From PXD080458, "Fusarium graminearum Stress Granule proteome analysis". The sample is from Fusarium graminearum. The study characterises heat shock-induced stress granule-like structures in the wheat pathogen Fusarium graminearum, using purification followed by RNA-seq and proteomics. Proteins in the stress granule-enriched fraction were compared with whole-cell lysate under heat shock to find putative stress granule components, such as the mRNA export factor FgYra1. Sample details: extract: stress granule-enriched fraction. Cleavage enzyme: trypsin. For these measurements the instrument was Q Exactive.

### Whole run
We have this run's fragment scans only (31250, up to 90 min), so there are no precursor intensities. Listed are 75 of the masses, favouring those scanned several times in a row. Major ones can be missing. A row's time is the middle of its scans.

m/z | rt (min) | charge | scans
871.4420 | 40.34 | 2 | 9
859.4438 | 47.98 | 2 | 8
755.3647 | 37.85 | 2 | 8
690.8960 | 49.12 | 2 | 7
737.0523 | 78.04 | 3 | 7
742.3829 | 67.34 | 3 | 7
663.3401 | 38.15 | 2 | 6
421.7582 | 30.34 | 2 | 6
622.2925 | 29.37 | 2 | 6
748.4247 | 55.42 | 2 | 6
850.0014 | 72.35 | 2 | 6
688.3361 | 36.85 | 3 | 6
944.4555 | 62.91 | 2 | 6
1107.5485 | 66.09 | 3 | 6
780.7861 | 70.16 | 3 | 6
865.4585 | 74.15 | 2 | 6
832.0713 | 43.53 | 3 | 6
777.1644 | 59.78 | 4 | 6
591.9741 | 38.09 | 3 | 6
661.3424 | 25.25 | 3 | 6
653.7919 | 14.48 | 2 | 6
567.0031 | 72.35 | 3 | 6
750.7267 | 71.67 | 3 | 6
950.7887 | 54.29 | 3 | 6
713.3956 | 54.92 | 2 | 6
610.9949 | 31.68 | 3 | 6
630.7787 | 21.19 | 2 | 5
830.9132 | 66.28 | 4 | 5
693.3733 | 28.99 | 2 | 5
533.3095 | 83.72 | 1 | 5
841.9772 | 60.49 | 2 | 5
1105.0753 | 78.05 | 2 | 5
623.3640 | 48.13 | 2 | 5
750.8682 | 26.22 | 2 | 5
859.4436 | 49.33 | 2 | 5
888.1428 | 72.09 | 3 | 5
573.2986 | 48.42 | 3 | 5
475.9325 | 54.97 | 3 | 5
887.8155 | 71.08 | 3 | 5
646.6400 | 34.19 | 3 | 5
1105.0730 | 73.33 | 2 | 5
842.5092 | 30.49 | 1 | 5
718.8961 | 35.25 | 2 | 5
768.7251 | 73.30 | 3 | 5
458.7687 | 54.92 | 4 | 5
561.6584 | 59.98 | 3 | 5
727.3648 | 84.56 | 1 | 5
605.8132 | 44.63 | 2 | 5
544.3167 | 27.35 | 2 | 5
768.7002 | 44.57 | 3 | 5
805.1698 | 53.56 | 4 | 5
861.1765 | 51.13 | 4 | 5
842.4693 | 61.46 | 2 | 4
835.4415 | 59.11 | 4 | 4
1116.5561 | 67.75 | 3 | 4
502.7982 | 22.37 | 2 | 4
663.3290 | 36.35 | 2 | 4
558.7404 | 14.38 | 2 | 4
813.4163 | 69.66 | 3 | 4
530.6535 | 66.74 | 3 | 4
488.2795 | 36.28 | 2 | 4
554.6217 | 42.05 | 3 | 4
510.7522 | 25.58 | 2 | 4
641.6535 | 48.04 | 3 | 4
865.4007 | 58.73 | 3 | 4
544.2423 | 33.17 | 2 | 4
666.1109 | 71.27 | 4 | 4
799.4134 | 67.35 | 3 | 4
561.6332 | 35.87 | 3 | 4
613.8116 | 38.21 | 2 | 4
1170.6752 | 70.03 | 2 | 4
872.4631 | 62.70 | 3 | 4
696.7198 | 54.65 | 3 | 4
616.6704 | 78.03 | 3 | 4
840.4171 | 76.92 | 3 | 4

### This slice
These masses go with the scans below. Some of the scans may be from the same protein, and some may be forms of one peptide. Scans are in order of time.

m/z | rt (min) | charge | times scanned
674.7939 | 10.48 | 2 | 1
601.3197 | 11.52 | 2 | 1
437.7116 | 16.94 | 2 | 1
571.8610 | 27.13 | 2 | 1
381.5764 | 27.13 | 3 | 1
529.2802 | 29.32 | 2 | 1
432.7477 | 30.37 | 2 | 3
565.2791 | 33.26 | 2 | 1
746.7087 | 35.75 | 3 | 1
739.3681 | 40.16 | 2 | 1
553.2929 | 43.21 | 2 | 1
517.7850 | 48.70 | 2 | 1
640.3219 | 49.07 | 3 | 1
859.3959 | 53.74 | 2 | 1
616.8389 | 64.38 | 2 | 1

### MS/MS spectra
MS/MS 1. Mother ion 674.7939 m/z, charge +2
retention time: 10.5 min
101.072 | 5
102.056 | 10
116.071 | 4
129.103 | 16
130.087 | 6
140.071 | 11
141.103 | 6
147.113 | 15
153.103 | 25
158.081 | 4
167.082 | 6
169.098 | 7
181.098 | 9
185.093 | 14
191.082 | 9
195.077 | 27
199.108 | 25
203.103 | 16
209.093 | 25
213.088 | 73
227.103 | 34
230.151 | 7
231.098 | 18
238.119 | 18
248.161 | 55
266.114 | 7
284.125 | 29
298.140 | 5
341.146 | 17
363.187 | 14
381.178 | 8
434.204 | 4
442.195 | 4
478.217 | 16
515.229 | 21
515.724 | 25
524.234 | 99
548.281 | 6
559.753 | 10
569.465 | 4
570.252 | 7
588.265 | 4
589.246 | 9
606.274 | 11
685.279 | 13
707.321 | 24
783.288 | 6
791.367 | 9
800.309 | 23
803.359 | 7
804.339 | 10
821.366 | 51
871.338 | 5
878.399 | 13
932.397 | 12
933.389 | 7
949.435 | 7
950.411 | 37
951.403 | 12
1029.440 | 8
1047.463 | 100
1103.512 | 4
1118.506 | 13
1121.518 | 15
Interpretation: ETAPENTQDDTK [confident]
From: Uncharacterized protein (MDCFG202_LOCUS195526, A0A8H3JSW6, Gibberella zeae)
Peak annotations: 147.113 [y1] | 248.161 [y2] | 363.187 [y3] | 478.217 [y4] | 606.274 [y5] | 707.321 [y6] | 821.366 [y7] | 950.411 [y8] | 1047.463 [y9] | 524.234 [y9^2+] | 1118.506 [y10] | 559.753 [y10^2+] | 231.098 [b2] | 129.103 [y1-H2O] | 130.087 [y1-NH3] | 230.151 [y2-H2O] | 588.265 [y5-H2O] | 589.246 [y5-NH3] | 803.359 [y7-H2O] | 804.339 [y7-NH3] | 932.397 [y8-H2O] | 933.389 [y8-NH3] | 515.229 [y9-H2O^2+] | 515.724 [y9-NH3^2+] | 213.088 [b2-H2O] | 284.125 [b3-H2O] | 381.178 [b4-H2O] | 102.056 [a1] | 203.103 [a2] | 141.103 [internal AP-CO] | 169.098 [internal AP] | 199.108 [internal PE-CO] | 209.093 [internal PE-H2O] | 227.103 [internal PE] | 298.140 [internal APE] | 341.146 [internal PEN] | 442.195 [internal PENT] | 570.252 [internal PENTQ] | 685.279 [internal PENTQD] | 101.072 [Q immonium]

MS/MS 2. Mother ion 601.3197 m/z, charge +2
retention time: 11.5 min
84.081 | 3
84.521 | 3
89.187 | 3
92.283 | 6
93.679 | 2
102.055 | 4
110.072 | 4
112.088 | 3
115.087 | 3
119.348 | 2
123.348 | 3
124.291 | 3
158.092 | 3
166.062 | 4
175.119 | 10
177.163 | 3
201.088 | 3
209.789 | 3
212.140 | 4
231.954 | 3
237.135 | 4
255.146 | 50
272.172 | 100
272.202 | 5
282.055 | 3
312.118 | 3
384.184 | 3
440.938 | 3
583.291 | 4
Interpretation: unknown

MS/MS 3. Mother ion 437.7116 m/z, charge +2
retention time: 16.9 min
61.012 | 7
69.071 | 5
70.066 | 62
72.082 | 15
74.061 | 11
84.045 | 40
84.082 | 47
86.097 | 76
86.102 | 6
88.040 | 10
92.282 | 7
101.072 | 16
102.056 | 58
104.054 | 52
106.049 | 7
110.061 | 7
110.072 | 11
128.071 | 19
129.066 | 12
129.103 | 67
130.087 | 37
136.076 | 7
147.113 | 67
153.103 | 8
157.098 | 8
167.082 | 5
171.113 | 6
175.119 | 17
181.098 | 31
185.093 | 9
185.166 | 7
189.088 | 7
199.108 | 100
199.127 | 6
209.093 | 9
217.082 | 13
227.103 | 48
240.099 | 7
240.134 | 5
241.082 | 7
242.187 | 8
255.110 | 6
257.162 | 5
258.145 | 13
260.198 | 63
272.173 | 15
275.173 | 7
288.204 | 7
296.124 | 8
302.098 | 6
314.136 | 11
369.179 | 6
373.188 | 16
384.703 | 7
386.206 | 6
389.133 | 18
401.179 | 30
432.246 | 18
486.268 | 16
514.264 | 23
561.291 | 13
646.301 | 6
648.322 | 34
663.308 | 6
Interpretation: unknown

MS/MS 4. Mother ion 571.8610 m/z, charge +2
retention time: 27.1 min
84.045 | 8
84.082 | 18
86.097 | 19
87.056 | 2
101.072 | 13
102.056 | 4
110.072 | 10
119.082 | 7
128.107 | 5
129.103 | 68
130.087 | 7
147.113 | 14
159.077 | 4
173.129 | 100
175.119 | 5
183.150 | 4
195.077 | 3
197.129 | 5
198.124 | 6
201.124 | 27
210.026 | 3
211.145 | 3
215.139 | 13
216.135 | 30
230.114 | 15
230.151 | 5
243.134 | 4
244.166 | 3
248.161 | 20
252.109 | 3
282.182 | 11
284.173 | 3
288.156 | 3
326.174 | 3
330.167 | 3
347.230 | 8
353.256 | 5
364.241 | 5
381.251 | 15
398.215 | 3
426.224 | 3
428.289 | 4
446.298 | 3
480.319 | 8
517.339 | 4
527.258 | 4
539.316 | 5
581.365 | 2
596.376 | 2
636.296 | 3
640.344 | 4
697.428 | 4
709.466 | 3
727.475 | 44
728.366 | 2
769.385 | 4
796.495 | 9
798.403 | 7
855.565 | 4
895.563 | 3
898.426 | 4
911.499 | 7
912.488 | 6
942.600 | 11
Interpretation: SLSKPIAVVTK [confident]
From: Cystathionine beta-synthase (FUG_LOCUS323920, A0A4E9E9I7, Gibberella zeae)
Peak annotations: 147.113 [y1] | 248.161 [y2] | 347.230 [y3] | 446.298 [y4] | 517.339 [y5] | 727.475 [y7] | 364.241 [y7^2+] | 855.565 [y8] | 428.289 [y8^2+] | 942.600 [y9] | 201.124 [b2] | 288.156 [b3] | 697.428 [b7] | 796.495 [b8] | 895.563 [b9] | 129.103 [y1-H2O] | 130.087 [y1-NH3] | 230.151 [y2-H2O] | 709.466 [y7-H2O] | 173.129 [a2] | 183.150 [internal PI-CO] | 198.124 [internal SK-H2O] | 211.145 [internal PI] | 216.135 [internal SK] | 282.182 [internal PIA] | 381.251 [internal PIAV] | 480.319 [internal PIAVV] | 581.365 [internal PIAVVT] | 84.082 [K-NH3 immonium] | 86.097 [L/I immonium]

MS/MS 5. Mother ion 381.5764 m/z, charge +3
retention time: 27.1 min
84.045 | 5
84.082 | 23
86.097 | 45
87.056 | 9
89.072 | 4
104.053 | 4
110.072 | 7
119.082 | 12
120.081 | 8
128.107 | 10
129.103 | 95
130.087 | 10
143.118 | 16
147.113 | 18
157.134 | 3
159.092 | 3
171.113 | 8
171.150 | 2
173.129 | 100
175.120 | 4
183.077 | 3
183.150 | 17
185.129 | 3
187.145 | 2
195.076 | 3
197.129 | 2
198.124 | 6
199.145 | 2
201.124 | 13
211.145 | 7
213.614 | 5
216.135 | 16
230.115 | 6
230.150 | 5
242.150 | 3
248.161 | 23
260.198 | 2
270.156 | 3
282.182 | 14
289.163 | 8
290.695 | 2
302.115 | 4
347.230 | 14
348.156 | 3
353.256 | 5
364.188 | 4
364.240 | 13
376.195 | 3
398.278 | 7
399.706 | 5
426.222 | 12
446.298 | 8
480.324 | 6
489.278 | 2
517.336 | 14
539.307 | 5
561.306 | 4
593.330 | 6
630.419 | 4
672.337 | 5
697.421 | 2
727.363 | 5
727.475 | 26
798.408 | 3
Same neutral mass as scan 4, in a different charge state and at about the same time. The peaks in common include scan 4's b7, y1, y2, y3, y4, y5, y7 and y7^2+.
Interpretation: SLSKPIAVVTK [confident]
From: Cystathionine beta-synthase (FUG_LOCUS323920, A0A4E9E9I7, Gibberella zeae)
Peak annotations: 147.113 [y1] | 248.161 [y2] | 347.230 [y3] | 446.298 [y4] | 517.336 [y5] | 630.419 [y6] | 727.475 [y7] | 364.240 [y7^2+] | 201.124 [b2] | 697.421 [b7] | 129.103 [y1-H2O] | 130.087 [y1-NH3] | 230.150 [y2-H2O] | 173.129 [a2] | 143.118 [internal AV-CO] | 157.134 [internal IA-CO] | 171.113 [internal AV] | 171.150 [internal VV-CO] | 183.150 [internal PI-CO] | 185.129 [internal IA] | 198.124 [internal SK-H2O] | 199.145 [internal VV] | 211.145 [internal PI] | 216.135 [internal SK] | 282.182 [internal PIA] | 84.082 [K-NH3 immonium] | 86.097 [L/I immonium]

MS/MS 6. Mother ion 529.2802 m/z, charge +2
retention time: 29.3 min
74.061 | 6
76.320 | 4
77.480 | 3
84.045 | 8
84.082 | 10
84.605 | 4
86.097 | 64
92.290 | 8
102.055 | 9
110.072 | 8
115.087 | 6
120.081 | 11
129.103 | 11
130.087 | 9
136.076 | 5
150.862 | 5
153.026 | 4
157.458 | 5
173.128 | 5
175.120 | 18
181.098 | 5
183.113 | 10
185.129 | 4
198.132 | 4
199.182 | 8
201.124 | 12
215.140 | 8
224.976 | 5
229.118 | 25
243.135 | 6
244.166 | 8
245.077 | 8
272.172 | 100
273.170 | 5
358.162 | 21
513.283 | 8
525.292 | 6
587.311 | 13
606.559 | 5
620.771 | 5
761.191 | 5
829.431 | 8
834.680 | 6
Interpretation: LDEIVTDPR [confident]
From: Cystathionine beta-synthase (FUG_LOCUS323920, A0A4E9E9I7, Gibberella zeae)
Peak annotations: 175.120 [y1] | 272.172 [y2] | 587.311 [y5] | 829.431 [y7] | 229.118 [b2] | 358.162 [b3] | 201.124 [a2] | 215.140 [internal EI-CO] | 243.135 [internal EI] | 245.077 [internal DE] | 74.061 [T immonium] | 84.045 [E-H2O immonium] | 86.097 [L/I immonium] | 102.055 [E immonium]

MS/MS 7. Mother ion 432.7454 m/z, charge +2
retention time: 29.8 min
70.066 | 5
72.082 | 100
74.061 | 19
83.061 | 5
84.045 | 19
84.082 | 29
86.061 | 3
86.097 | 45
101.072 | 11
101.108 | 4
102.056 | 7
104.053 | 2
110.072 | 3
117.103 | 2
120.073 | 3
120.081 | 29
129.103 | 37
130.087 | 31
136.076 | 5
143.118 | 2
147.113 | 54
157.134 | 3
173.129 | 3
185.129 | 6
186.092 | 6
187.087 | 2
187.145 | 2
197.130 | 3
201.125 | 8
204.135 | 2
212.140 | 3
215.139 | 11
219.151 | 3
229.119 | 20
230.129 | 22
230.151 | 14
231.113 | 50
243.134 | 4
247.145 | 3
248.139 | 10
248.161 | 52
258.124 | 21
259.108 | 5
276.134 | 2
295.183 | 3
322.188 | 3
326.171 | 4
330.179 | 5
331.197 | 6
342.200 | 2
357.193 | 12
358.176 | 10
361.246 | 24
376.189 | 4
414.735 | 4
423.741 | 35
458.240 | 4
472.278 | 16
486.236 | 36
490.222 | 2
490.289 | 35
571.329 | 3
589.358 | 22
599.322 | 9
Interpretation: QFVEITK [confident]
From: Cystathionine beta-synthase (FUG_LOCUS323920, A0A4E9E9I7, Gibberella zeae)
Peak annotations: 147.113 [y1] | 248.161 [y2] | 361.246 [y3] | 490.289 [y4] | 589.358 [y5] | 295.183 [y5^2+] | 276.134 [b2] | 129.103 [y1-H2O] | 130.087 [y1-NH3] | 230.151 [y2-H2O] | 472.278 [y4-H2O] | 258.124 [b2-H2O] | 259.108 [b2-NH3] | 357.193 [b3-H2O] | 358.176 [b3-NH3] | 486.236 [b4-H2O] | 599.322 [b5-H2O] | 101.072 [a1] | 248.139 [a2] | 423.741 [precursor-H2O^2+] | 187.145 [internal IT-CO] | 197.130 [internal IT-H2O] | 201.125 [internal VE-CO] | 215.139 [internal IT] | 219.151 [internal FV-CO] | 229.119 [internal VE] | 243.134 [internal EI] | 247.145 [internal FV] | 342.200 [internal VEI] | 376.189 [internal FVE] | 72.082 [V immonium] | 74.061 [T immonium] | 84.045 [E-H2O immonium] | 84.082 [K-NH3 immonium] | 86.097 [L/I immonium] | 101.108 [K immonium] | 102.056 [E immonium] | 120.081 [F immonium]

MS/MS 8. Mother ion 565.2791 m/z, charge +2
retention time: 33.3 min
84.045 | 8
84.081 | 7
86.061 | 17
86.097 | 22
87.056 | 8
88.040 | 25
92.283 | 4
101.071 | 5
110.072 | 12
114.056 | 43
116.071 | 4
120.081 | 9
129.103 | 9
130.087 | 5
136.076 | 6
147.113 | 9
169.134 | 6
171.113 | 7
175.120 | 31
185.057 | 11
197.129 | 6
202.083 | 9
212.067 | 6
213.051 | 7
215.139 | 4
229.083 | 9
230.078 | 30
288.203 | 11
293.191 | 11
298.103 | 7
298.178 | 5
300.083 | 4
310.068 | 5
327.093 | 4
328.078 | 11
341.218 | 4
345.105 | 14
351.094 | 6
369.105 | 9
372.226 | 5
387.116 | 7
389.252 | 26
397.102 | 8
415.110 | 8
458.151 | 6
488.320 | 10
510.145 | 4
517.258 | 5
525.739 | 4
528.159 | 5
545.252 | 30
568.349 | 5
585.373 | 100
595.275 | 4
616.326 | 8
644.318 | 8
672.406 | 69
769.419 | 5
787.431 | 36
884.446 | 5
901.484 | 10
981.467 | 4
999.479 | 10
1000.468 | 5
Interpretation: (+42.01)-ADNDSPVTLR [confident]
From: 40S ribosomal protein S24 (FUG_LOCUS542138, A0A2H3GRN3, Gibberella zeae)
Peak annotations: 175.120 [y1] | 288.203 [y2] | 389.252 [y3] | 488.320 [y4] | 585.373 [y5] | 293.191 [y5^2+] | 672.406 [y6] | 787.431 [y7] | 901.484 [y8] | 114.056 [b1] | 229.083 [b2] | 458.151 [b4] | 372.226 [y3-NH3] | 568.349 [y5-NH3] | 769.419 [y7-H2O] | 884.446 [y8-NH3] | 999.479 [y9-NH3] | 528.159 [b5-NH3] | 86.061 [a1] | 169.134 [internal PV-CO] | 197.129 [internal PV] | 202.083 [internal DN-CO] | 215.139 [internal TL] | 230.078 [internal DN] | 298.178 [internal PVT] | 345.105 [internal DND] | 86.097 [L/I immonium] | 87.056 [N immonium] | 88.040 [D immonium]

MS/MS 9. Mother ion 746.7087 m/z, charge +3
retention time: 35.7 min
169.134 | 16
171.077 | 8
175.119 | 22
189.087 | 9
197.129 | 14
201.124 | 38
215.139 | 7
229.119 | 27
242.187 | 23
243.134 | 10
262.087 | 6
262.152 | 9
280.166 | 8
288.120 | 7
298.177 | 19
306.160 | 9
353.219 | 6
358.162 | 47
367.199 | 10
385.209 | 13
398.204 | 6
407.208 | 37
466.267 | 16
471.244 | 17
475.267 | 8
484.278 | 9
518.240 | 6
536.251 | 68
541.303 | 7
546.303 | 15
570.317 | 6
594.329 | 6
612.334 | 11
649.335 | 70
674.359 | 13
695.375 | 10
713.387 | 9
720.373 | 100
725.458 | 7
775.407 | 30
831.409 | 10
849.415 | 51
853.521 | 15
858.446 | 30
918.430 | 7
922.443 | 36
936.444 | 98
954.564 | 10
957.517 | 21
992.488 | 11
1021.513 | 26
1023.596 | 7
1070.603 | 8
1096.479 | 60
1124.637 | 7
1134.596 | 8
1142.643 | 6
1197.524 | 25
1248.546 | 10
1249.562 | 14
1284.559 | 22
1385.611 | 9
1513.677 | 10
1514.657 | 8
Interpretation: LKPVTSVGATSTC(+57.02)SEAIETMR [confident]
From: Cystathionine beta-synthase (FUG_LOCUS323920, A0A4E9E9I7, Gibberella zeae)
Peak annotations: 175.119 [y1] | 306.160 [y2] | 407.208 [y3] | 536.251 [y4] | 649.335 [y5] | 720.373 [y6] | 849.415 [y7] | 936.444 [y8] | 1096.479 [y9] | 1197.524 [y10] | 1284.559 [y11] | 1385.611 [y12] | 1513.677 [y14] | 242.187 [b2] | 725.458 [b7] | 853.521 [b9] | 954.564 [b10] | 1142.643 [b12] | 518.240 [y4-H2O] | 831.409 [y7-H2O] | 918.430 [y8-H2O] | 1124.637 [b12-H2O] | 169.134 [internal PV-CO] | 171.077 [internal TS-H2O] | 189.087 [internal TS] | 197.129 [internal PV] | 201.124 [internal VT] | 215.139 [internal IE-CO] | 243.134 [internal IE] | 262.087 [internal TC(+57.02)] | 280.166 [internal PVT-H2O] | 288.120 [internal SEA] | 298.177 [internal PVT] | 385.209 [internal PVTS] | 484.278 [internal PVTSV] | 541.303 [internal PVTSVG]

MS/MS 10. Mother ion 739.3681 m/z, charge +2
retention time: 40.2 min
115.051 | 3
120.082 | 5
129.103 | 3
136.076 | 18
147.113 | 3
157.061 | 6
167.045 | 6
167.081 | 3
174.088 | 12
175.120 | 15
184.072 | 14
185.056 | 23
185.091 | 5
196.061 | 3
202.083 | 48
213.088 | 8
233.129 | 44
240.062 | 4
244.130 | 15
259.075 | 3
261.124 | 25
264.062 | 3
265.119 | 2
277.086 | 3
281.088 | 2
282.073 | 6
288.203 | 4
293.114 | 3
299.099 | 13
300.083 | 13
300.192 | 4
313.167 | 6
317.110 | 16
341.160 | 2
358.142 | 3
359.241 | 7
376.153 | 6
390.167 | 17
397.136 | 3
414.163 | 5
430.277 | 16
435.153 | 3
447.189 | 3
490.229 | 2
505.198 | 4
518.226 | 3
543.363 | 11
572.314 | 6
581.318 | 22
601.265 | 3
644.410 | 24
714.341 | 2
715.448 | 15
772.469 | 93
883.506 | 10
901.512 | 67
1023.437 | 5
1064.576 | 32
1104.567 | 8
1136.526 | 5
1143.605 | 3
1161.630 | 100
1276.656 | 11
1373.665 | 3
Interpretation: NSDPYEGATIAALR [confident]
From: Cystathionine beta-synthase (FUG_LOCUS323920, A0A4E9E9I7, Gibberella zeae)
Peak annotations: 175.120 [y1] | 288.203 [y2] | 359.241 [y3] | 430.277 [y4] | 543.363 [y5] | 644.410 [y6] | 715.448 [y7] | 772.469 [y8] | 901.512 [y9] | 1064.576 [y10] | 1161.630 [y11] | 581.318 [y11^2+] | 1276.656 [y12] | 202.083 [b2] | 317.110 [b3] | 414.163 [b4] | 883.506 [y9-H2O] | 572.314 [y11-H2O^2+] | 184.072 [b2-H2O] | 185.056 [b2-NH3] | 299.099 [b3-H2O] | 300.083 [b3-NH3] | 397.136 [b4-NH3] | 174.088 [a2] | 185.091 [internal DP-CO] | 213.088 [internal DP] | 233.129 [internal PY-CO] | 261.124 [internal PY] | 265.119 [internal YE-CO] | 293.114 [internal YE] | 376.153 [internal DPY] | 390.167 [internal PYE] | 447.189 [internal PYEG] | 505.198 [internal DPYE] | 518.226 [internal PYEGA] | 136.076 [Y immonium]

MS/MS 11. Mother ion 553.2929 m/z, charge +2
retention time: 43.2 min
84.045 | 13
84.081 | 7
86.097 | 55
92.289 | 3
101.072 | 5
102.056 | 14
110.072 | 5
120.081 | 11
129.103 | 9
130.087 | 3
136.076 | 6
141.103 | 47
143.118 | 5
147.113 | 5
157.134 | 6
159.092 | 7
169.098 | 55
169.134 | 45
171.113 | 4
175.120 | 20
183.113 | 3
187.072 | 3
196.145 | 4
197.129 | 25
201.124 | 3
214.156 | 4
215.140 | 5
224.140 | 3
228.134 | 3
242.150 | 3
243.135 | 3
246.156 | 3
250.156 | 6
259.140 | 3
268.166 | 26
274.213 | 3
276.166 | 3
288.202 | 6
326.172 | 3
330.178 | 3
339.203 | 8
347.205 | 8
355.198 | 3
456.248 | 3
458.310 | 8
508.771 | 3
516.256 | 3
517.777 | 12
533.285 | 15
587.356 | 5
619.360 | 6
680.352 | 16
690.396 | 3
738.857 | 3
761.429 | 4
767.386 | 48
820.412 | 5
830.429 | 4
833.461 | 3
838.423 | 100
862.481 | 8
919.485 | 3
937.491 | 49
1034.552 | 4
Interpretation: APVASFWATR [confident]
From: Uncharacterized protein (MDCFG202_LOCUS195526, A0A8H3JSW6, Gibberella zeae)
Peak annotations: 175.120 [y1] | 276.166 [y2] | 347.205 [y3] | 533.285 [y4] | 680.352 [y5] | 767.386 [y6] | 838.423 [y7] | 937.491 [y8] | 1034.552 [y9] | 517.777 [y9^2+] | 169.098 [b2] | 268.166 [b3] | 339.203 [b4] | 830.429 [b8] | 259.140 [y2-NH3] | 330.178 [y3-NH3] | 516.256 [y4-NH3] | 820.412 [y7-H2O] | 919.485 [y8-H2O] | 508.771 [y9-H2O^2+] | 250.156 [b3-H2O] | 141.103 [a2] | 143.118 [internal VA-CO] | 169.134 [internal PV-CO] | 171.113 [internal VA] | 197.129 [internal PV] | 355.198 [internal PVAS] | 120.081 [F immonium] | 159.092 [W immonium]

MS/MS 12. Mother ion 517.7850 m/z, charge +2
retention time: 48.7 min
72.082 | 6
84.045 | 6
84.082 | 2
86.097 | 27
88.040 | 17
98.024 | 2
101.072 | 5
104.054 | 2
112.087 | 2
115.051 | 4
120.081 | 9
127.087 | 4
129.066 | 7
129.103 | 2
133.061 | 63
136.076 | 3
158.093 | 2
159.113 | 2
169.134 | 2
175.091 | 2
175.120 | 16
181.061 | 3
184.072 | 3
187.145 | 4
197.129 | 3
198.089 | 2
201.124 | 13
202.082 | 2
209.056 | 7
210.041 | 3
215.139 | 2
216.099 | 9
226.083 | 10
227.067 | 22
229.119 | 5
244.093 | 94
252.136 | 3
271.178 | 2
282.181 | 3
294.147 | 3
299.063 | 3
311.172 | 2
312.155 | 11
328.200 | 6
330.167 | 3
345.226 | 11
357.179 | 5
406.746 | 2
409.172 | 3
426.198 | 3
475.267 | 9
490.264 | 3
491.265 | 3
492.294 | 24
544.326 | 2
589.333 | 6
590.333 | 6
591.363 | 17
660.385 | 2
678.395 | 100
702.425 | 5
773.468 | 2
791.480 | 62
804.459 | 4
Interpretation: DQISVFGLR [confident]
From: 40S ribosomal protein S24 (FUG_LOCUS542138, A0A2H3GRN3, Gibberella zeae)
Peak annotations: 175.120 [y1] | 345.226 [y3] | 492.294 [y4] | 591.363 [y5] | 678.395 [y6] | 791.480 [y7] | 244.093 [b2] | 357.179 [b3] | 158.093 [y1-NH3] | 271.178 [y2-NH3] | 328.200 [y3-NH3] | 475.267 [y4-NH3] | 660.385 [y6-H2O] | 773.468 [y7-H2O] | 226.083 [b2-H2O] | 227.067 [b2-NH3] | 426.198 [b4-H2O] | 88.040 [a1] | 216.099 [a2] | 201.124 [internal IS] | 72.082 [V immonium] | 84.045 [Q-NH3 immonium] | 86.097 [L/I immonium] | 101.072 [Q immonium] | 112.087 [R-NH3 immonium] | 120.081 [F immonium]

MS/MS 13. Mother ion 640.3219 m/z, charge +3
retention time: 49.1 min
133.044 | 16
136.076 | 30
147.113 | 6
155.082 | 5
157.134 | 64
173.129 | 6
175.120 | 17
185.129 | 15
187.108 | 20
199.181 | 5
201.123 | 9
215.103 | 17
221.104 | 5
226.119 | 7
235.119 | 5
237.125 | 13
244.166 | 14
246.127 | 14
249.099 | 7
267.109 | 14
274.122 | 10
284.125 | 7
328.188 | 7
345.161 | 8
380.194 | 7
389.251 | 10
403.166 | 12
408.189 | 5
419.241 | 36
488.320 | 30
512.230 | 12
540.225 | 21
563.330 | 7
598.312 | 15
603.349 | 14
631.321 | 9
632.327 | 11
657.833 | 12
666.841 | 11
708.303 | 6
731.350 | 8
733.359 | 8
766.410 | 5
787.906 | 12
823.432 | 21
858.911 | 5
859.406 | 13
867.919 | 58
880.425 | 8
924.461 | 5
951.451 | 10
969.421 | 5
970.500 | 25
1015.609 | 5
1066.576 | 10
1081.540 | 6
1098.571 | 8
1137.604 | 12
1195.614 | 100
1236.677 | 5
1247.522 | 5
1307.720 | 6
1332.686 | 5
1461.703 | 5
Interpretation: ALC(+57.02)LEHPQFGYDVLTR [confident]
From: Uncharacterized protein (MDCFG202_LOCUS195526, A0A8H3JSW6, Gibberella zeae)
Peak annotations: 175.120 [y1] | 389.251 [y3] | 488.320 [y4] | 603.349 [y5] | 766.410 [y6] | 823.432 [y7] | 970.500 [y8] | 1098.571 [y9] | 1195.614 [y10] | 598.312 [y10^2+] | 1332.686 [y11] | 666.841 [y11^2+] | 1461.703 [y12] | 787.906 [y13^2+] | 867.919 [y14^2+] | 924.461 [y15^2+] | 185.129 [b2] | 345.161 [b3] | 1081.540 [y9-NH3] | 657.833 [y11-H2O^2+] | 858.911 [y14-H2O^2+] | 859.406 [y14-NH3^2+] | 157.134 [a2] | 187.108 [internal DV-CO] | 215.103 [internal DV] | 226.119 [internal PQ] | 235.119 [internal HP] | 246.127 [internal LC(+57.02)-CO] | 249.099 [internal EH-H2O] | 267.109 [internal EH] | 274.122 [internal LC(+57.02)] | 328.188 [internal DVL] | 380.194 [internal LEH] | 403.166 [internal C(+57.02)LE] | 540.225 [internal C(+57.02)LEH] | 708.303 [internal PQFGYD] | 133.044 [C(cam) immonium] | 136.076 [Y immonium]

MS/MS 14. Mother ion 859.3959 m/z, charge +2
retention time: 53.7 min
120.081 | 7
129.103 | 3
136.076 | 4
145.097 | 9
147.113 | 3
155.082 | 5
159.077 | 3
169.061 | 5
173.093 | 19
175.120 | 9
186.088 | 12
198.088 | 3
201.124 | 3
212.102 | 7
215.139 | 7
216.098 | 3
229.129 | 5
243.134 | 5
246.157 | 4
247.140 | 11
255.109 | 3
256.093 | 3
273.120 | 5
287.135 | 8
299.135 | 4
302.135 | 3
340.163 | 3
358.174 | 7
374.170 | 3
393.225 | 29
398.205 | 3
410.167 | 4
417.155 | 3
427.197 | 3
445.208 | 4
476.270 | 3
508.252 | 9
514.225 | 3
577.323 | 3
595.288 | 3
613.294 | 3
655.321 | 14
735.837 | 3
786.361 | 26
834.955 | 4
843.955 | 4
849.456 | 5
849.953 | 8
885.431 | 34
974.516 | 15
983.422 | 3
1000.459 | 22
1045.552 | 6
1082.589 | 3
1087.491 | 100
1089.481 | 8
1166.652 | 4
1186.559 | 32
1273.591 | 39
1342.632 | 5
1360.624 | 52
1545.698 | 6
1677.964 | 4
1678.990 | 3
Interpretation: ATGQSSVSDVMFDFAR [confident]
From: Cystathionine beta-synthase (FUG_LOCUS323920, A0A4E9E9I7, Gibberella zeae)
Peak annotations: 175.120 [y1] | 246.157 [y2] | 393.225 [y3] | 508.252 [y4] | 655.321 [y5] | 786.361 [y6] | 885.431 [y7] | 1000.459 [y8] | 1087.491 [y9] | 1186.559 [y10] | 1273.591 [y11] | 1360.624 [y12] | 1545.698 [y14] | 173.093 [b2] | 358.174 [b4] | 445.208 [b5] | 229.129 [y2-NH3] | 735.837 [y13-H2O^2+] | 155.082 [b2-H2O] | 212.102 [b3-H2O] | 340.163 [b4-H2O] | 427.197 [b5-H2O] | 514.225 [b6-H2O] | 613.294 [b7-H2O] | 145.097 [a2] | 159.077 [internal TG] | 186.088 [internal GQ] | 198.088 [internal QS-H2O] | 216.098 [internal QS] | 255.109 [internal GQS-H2O] | 273.120 [internal GQS] | 287.135 [internal TGQ] | 302.135 [internal VSD] | 374.170 [internal TGQS] | 120.081 [F immonium]

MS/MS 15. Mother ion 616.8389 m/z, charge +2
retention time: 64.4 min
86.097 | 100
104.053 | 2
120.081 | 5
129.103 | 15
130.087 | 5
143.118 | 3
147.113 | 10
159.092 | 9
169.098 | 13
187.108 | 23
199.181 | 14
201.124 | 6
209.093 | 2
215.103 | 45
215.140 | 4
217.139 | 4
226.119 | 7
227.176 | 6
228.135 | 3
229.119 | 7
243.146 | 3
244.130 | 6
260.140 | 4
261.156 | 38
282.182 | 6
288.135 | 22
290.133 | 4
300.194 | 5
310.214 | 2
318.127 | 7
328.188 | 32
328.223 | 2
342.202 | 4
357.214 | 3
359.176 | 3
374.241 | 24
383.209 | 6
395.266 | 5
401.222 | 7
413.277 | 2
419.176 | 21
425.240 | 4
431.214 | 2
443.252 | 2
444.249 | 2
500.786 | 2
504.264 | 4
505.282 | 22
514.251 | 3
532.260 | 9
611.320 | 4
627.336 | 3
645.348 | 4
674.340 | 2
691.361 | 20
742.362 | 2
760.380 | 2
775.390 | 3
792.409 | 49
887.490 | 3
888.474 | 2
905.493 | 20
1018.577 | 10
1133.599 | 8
Interpretation: VDLLTWMINK [confident]
From: Cystathionine beta-synthase (FUG_LOCUS323920, A0A4E9E9I7, Gibberella zeae)
Peak annotations: 147.113 [y1] | 261.156 [y2] | 374.241 [y3] | 505.282 [y4] | 691.361 [y5] | 792.409 [y6] | 905.493 [y7] | 1018.577 [y8] | 1133.599 [y9] | 215.103 [b2] | 328.188 [b3] | 129.103 [y1-H2O] | 130.087 [y1-NH3] | 243.146 [y2-H2O] | 244.130 [y2-NH3] | 357.214 [y3-NH3] | 674.340 [y5-NH3] | 775.390 [y6-NH3] | 887.490 [y7-H2O] | 888.474 [y7-NH3] | 444.249 [y7-H2O^2+] | 500.786 [y8-H2O^2+] | 187.108 [a2] | 300.194 [a3] | 199.181 [internal LL-CO] | 201.124 [internal DL-CO] | 215.140 [internal LT] | 227.176 [internal LL] | 228.135 [internal IN] | 229.119 [internal DL] | 260.140 [internal TW-CO] | 288.135 [internal TW] | 290.133 [internal WM-CO] | 310.214 [internal LLT-H2O] | 318.127 [internal WM] | 328.223 [internal LLT] | 342.202 [internal DLL] | 359.176 [internal MIN] | 383.209 [internal LTW-H2O] | 401.222 [internal LTW] | 419.176 [internal TWM] | 431.214 [internal WMI] | 443.252 [internal DLLT] | 532.260 [internal LTWM] | 86.097 [L/I immonium] | 104.053 [M immonium] | 159.092 [W immonium]

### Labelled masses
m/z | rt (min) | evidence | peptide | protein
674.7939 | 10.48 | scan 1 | ETAPENTQDDTK | Uncharacterized protein (A0A8H3JSW6)
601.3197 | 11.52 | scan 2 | unknown | -
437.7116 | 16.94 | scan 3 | unknown | -
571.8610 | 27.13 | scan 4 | SLSKPIAVVTK | Cystathionine beta-synthase (A0A4E9E9I7)
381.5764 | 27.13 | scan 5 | SLSKPIAVVTK | Cystathionine beta-synthase (A0A4E9E9I7)
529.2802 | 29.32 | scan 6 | LDEIVTDPR | Cystathionine beta-synthase (A0A4E9E9I7)
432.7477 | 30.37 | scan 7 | QFVEITK | Cystathionine beta-synthase (A0A4E9E9I7)
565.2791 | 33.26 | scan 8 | (+42.01)-ADNDSPVTLR | 40S ribosomal protein S24 (A0A2H3GRN3)
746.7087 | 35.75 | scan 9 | LKPVTSVGATSTC(+57.02)SEAIETMR | Cystathionine beta-synthase (A0A4E9E9I7)
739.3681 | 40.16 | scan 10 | NSDPYEGATIAALR | Cystathionine beta-synthase (A0A4E9E9I7)
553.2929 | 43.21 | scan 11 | APVASFWATR | Uncharacterized protein (A0A8H3JSW6)
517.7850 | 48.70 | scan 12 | DQISVFGLR | 40S ribosomal protein S24 (A0A2H3GRN3)
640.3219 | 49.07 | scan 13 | ALC(+57.02)LEHPQFGYDVLTR | Uncharacterized protein (A0A8H3JSW6)
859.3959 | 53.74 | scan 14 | ATGQSSVSDVMFDFAR | Cystathionine beta-synthase (A0A4E9E9I7)
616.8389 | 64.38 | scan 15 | VDLLTWMINK | Cystathionine beta-synthase (A0A4E9E9I7)

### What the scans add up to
- Scans 1, 11 and 13: 3 peptides of Uncharacterized protein (MDCFG202_LOCUS195526, A0A8H3JSW6, Gibberella zeae). These scans cover residues 27-38, 221-230 and 244-259 of its 293 residues.
- Scans 4, 5, 6, 7, 9, 10, 14 and 15: 7 peptides of Cystathionine beta-synthase (FUG_LOCUS323920, A0A4E9E9I7, Gibberella zeae). These scans cover residues 355-389, 424-448, 461-467 and 495-515 of its 517 residues.
- Scans 8 and 12: 2 peptides of 40S ribosomal protein S24 (FUG_LOCUS542138, A0A2H3GRN3, Gibberella zeae). These scans cover residues 2-11 and 56-64 of its 136 residues.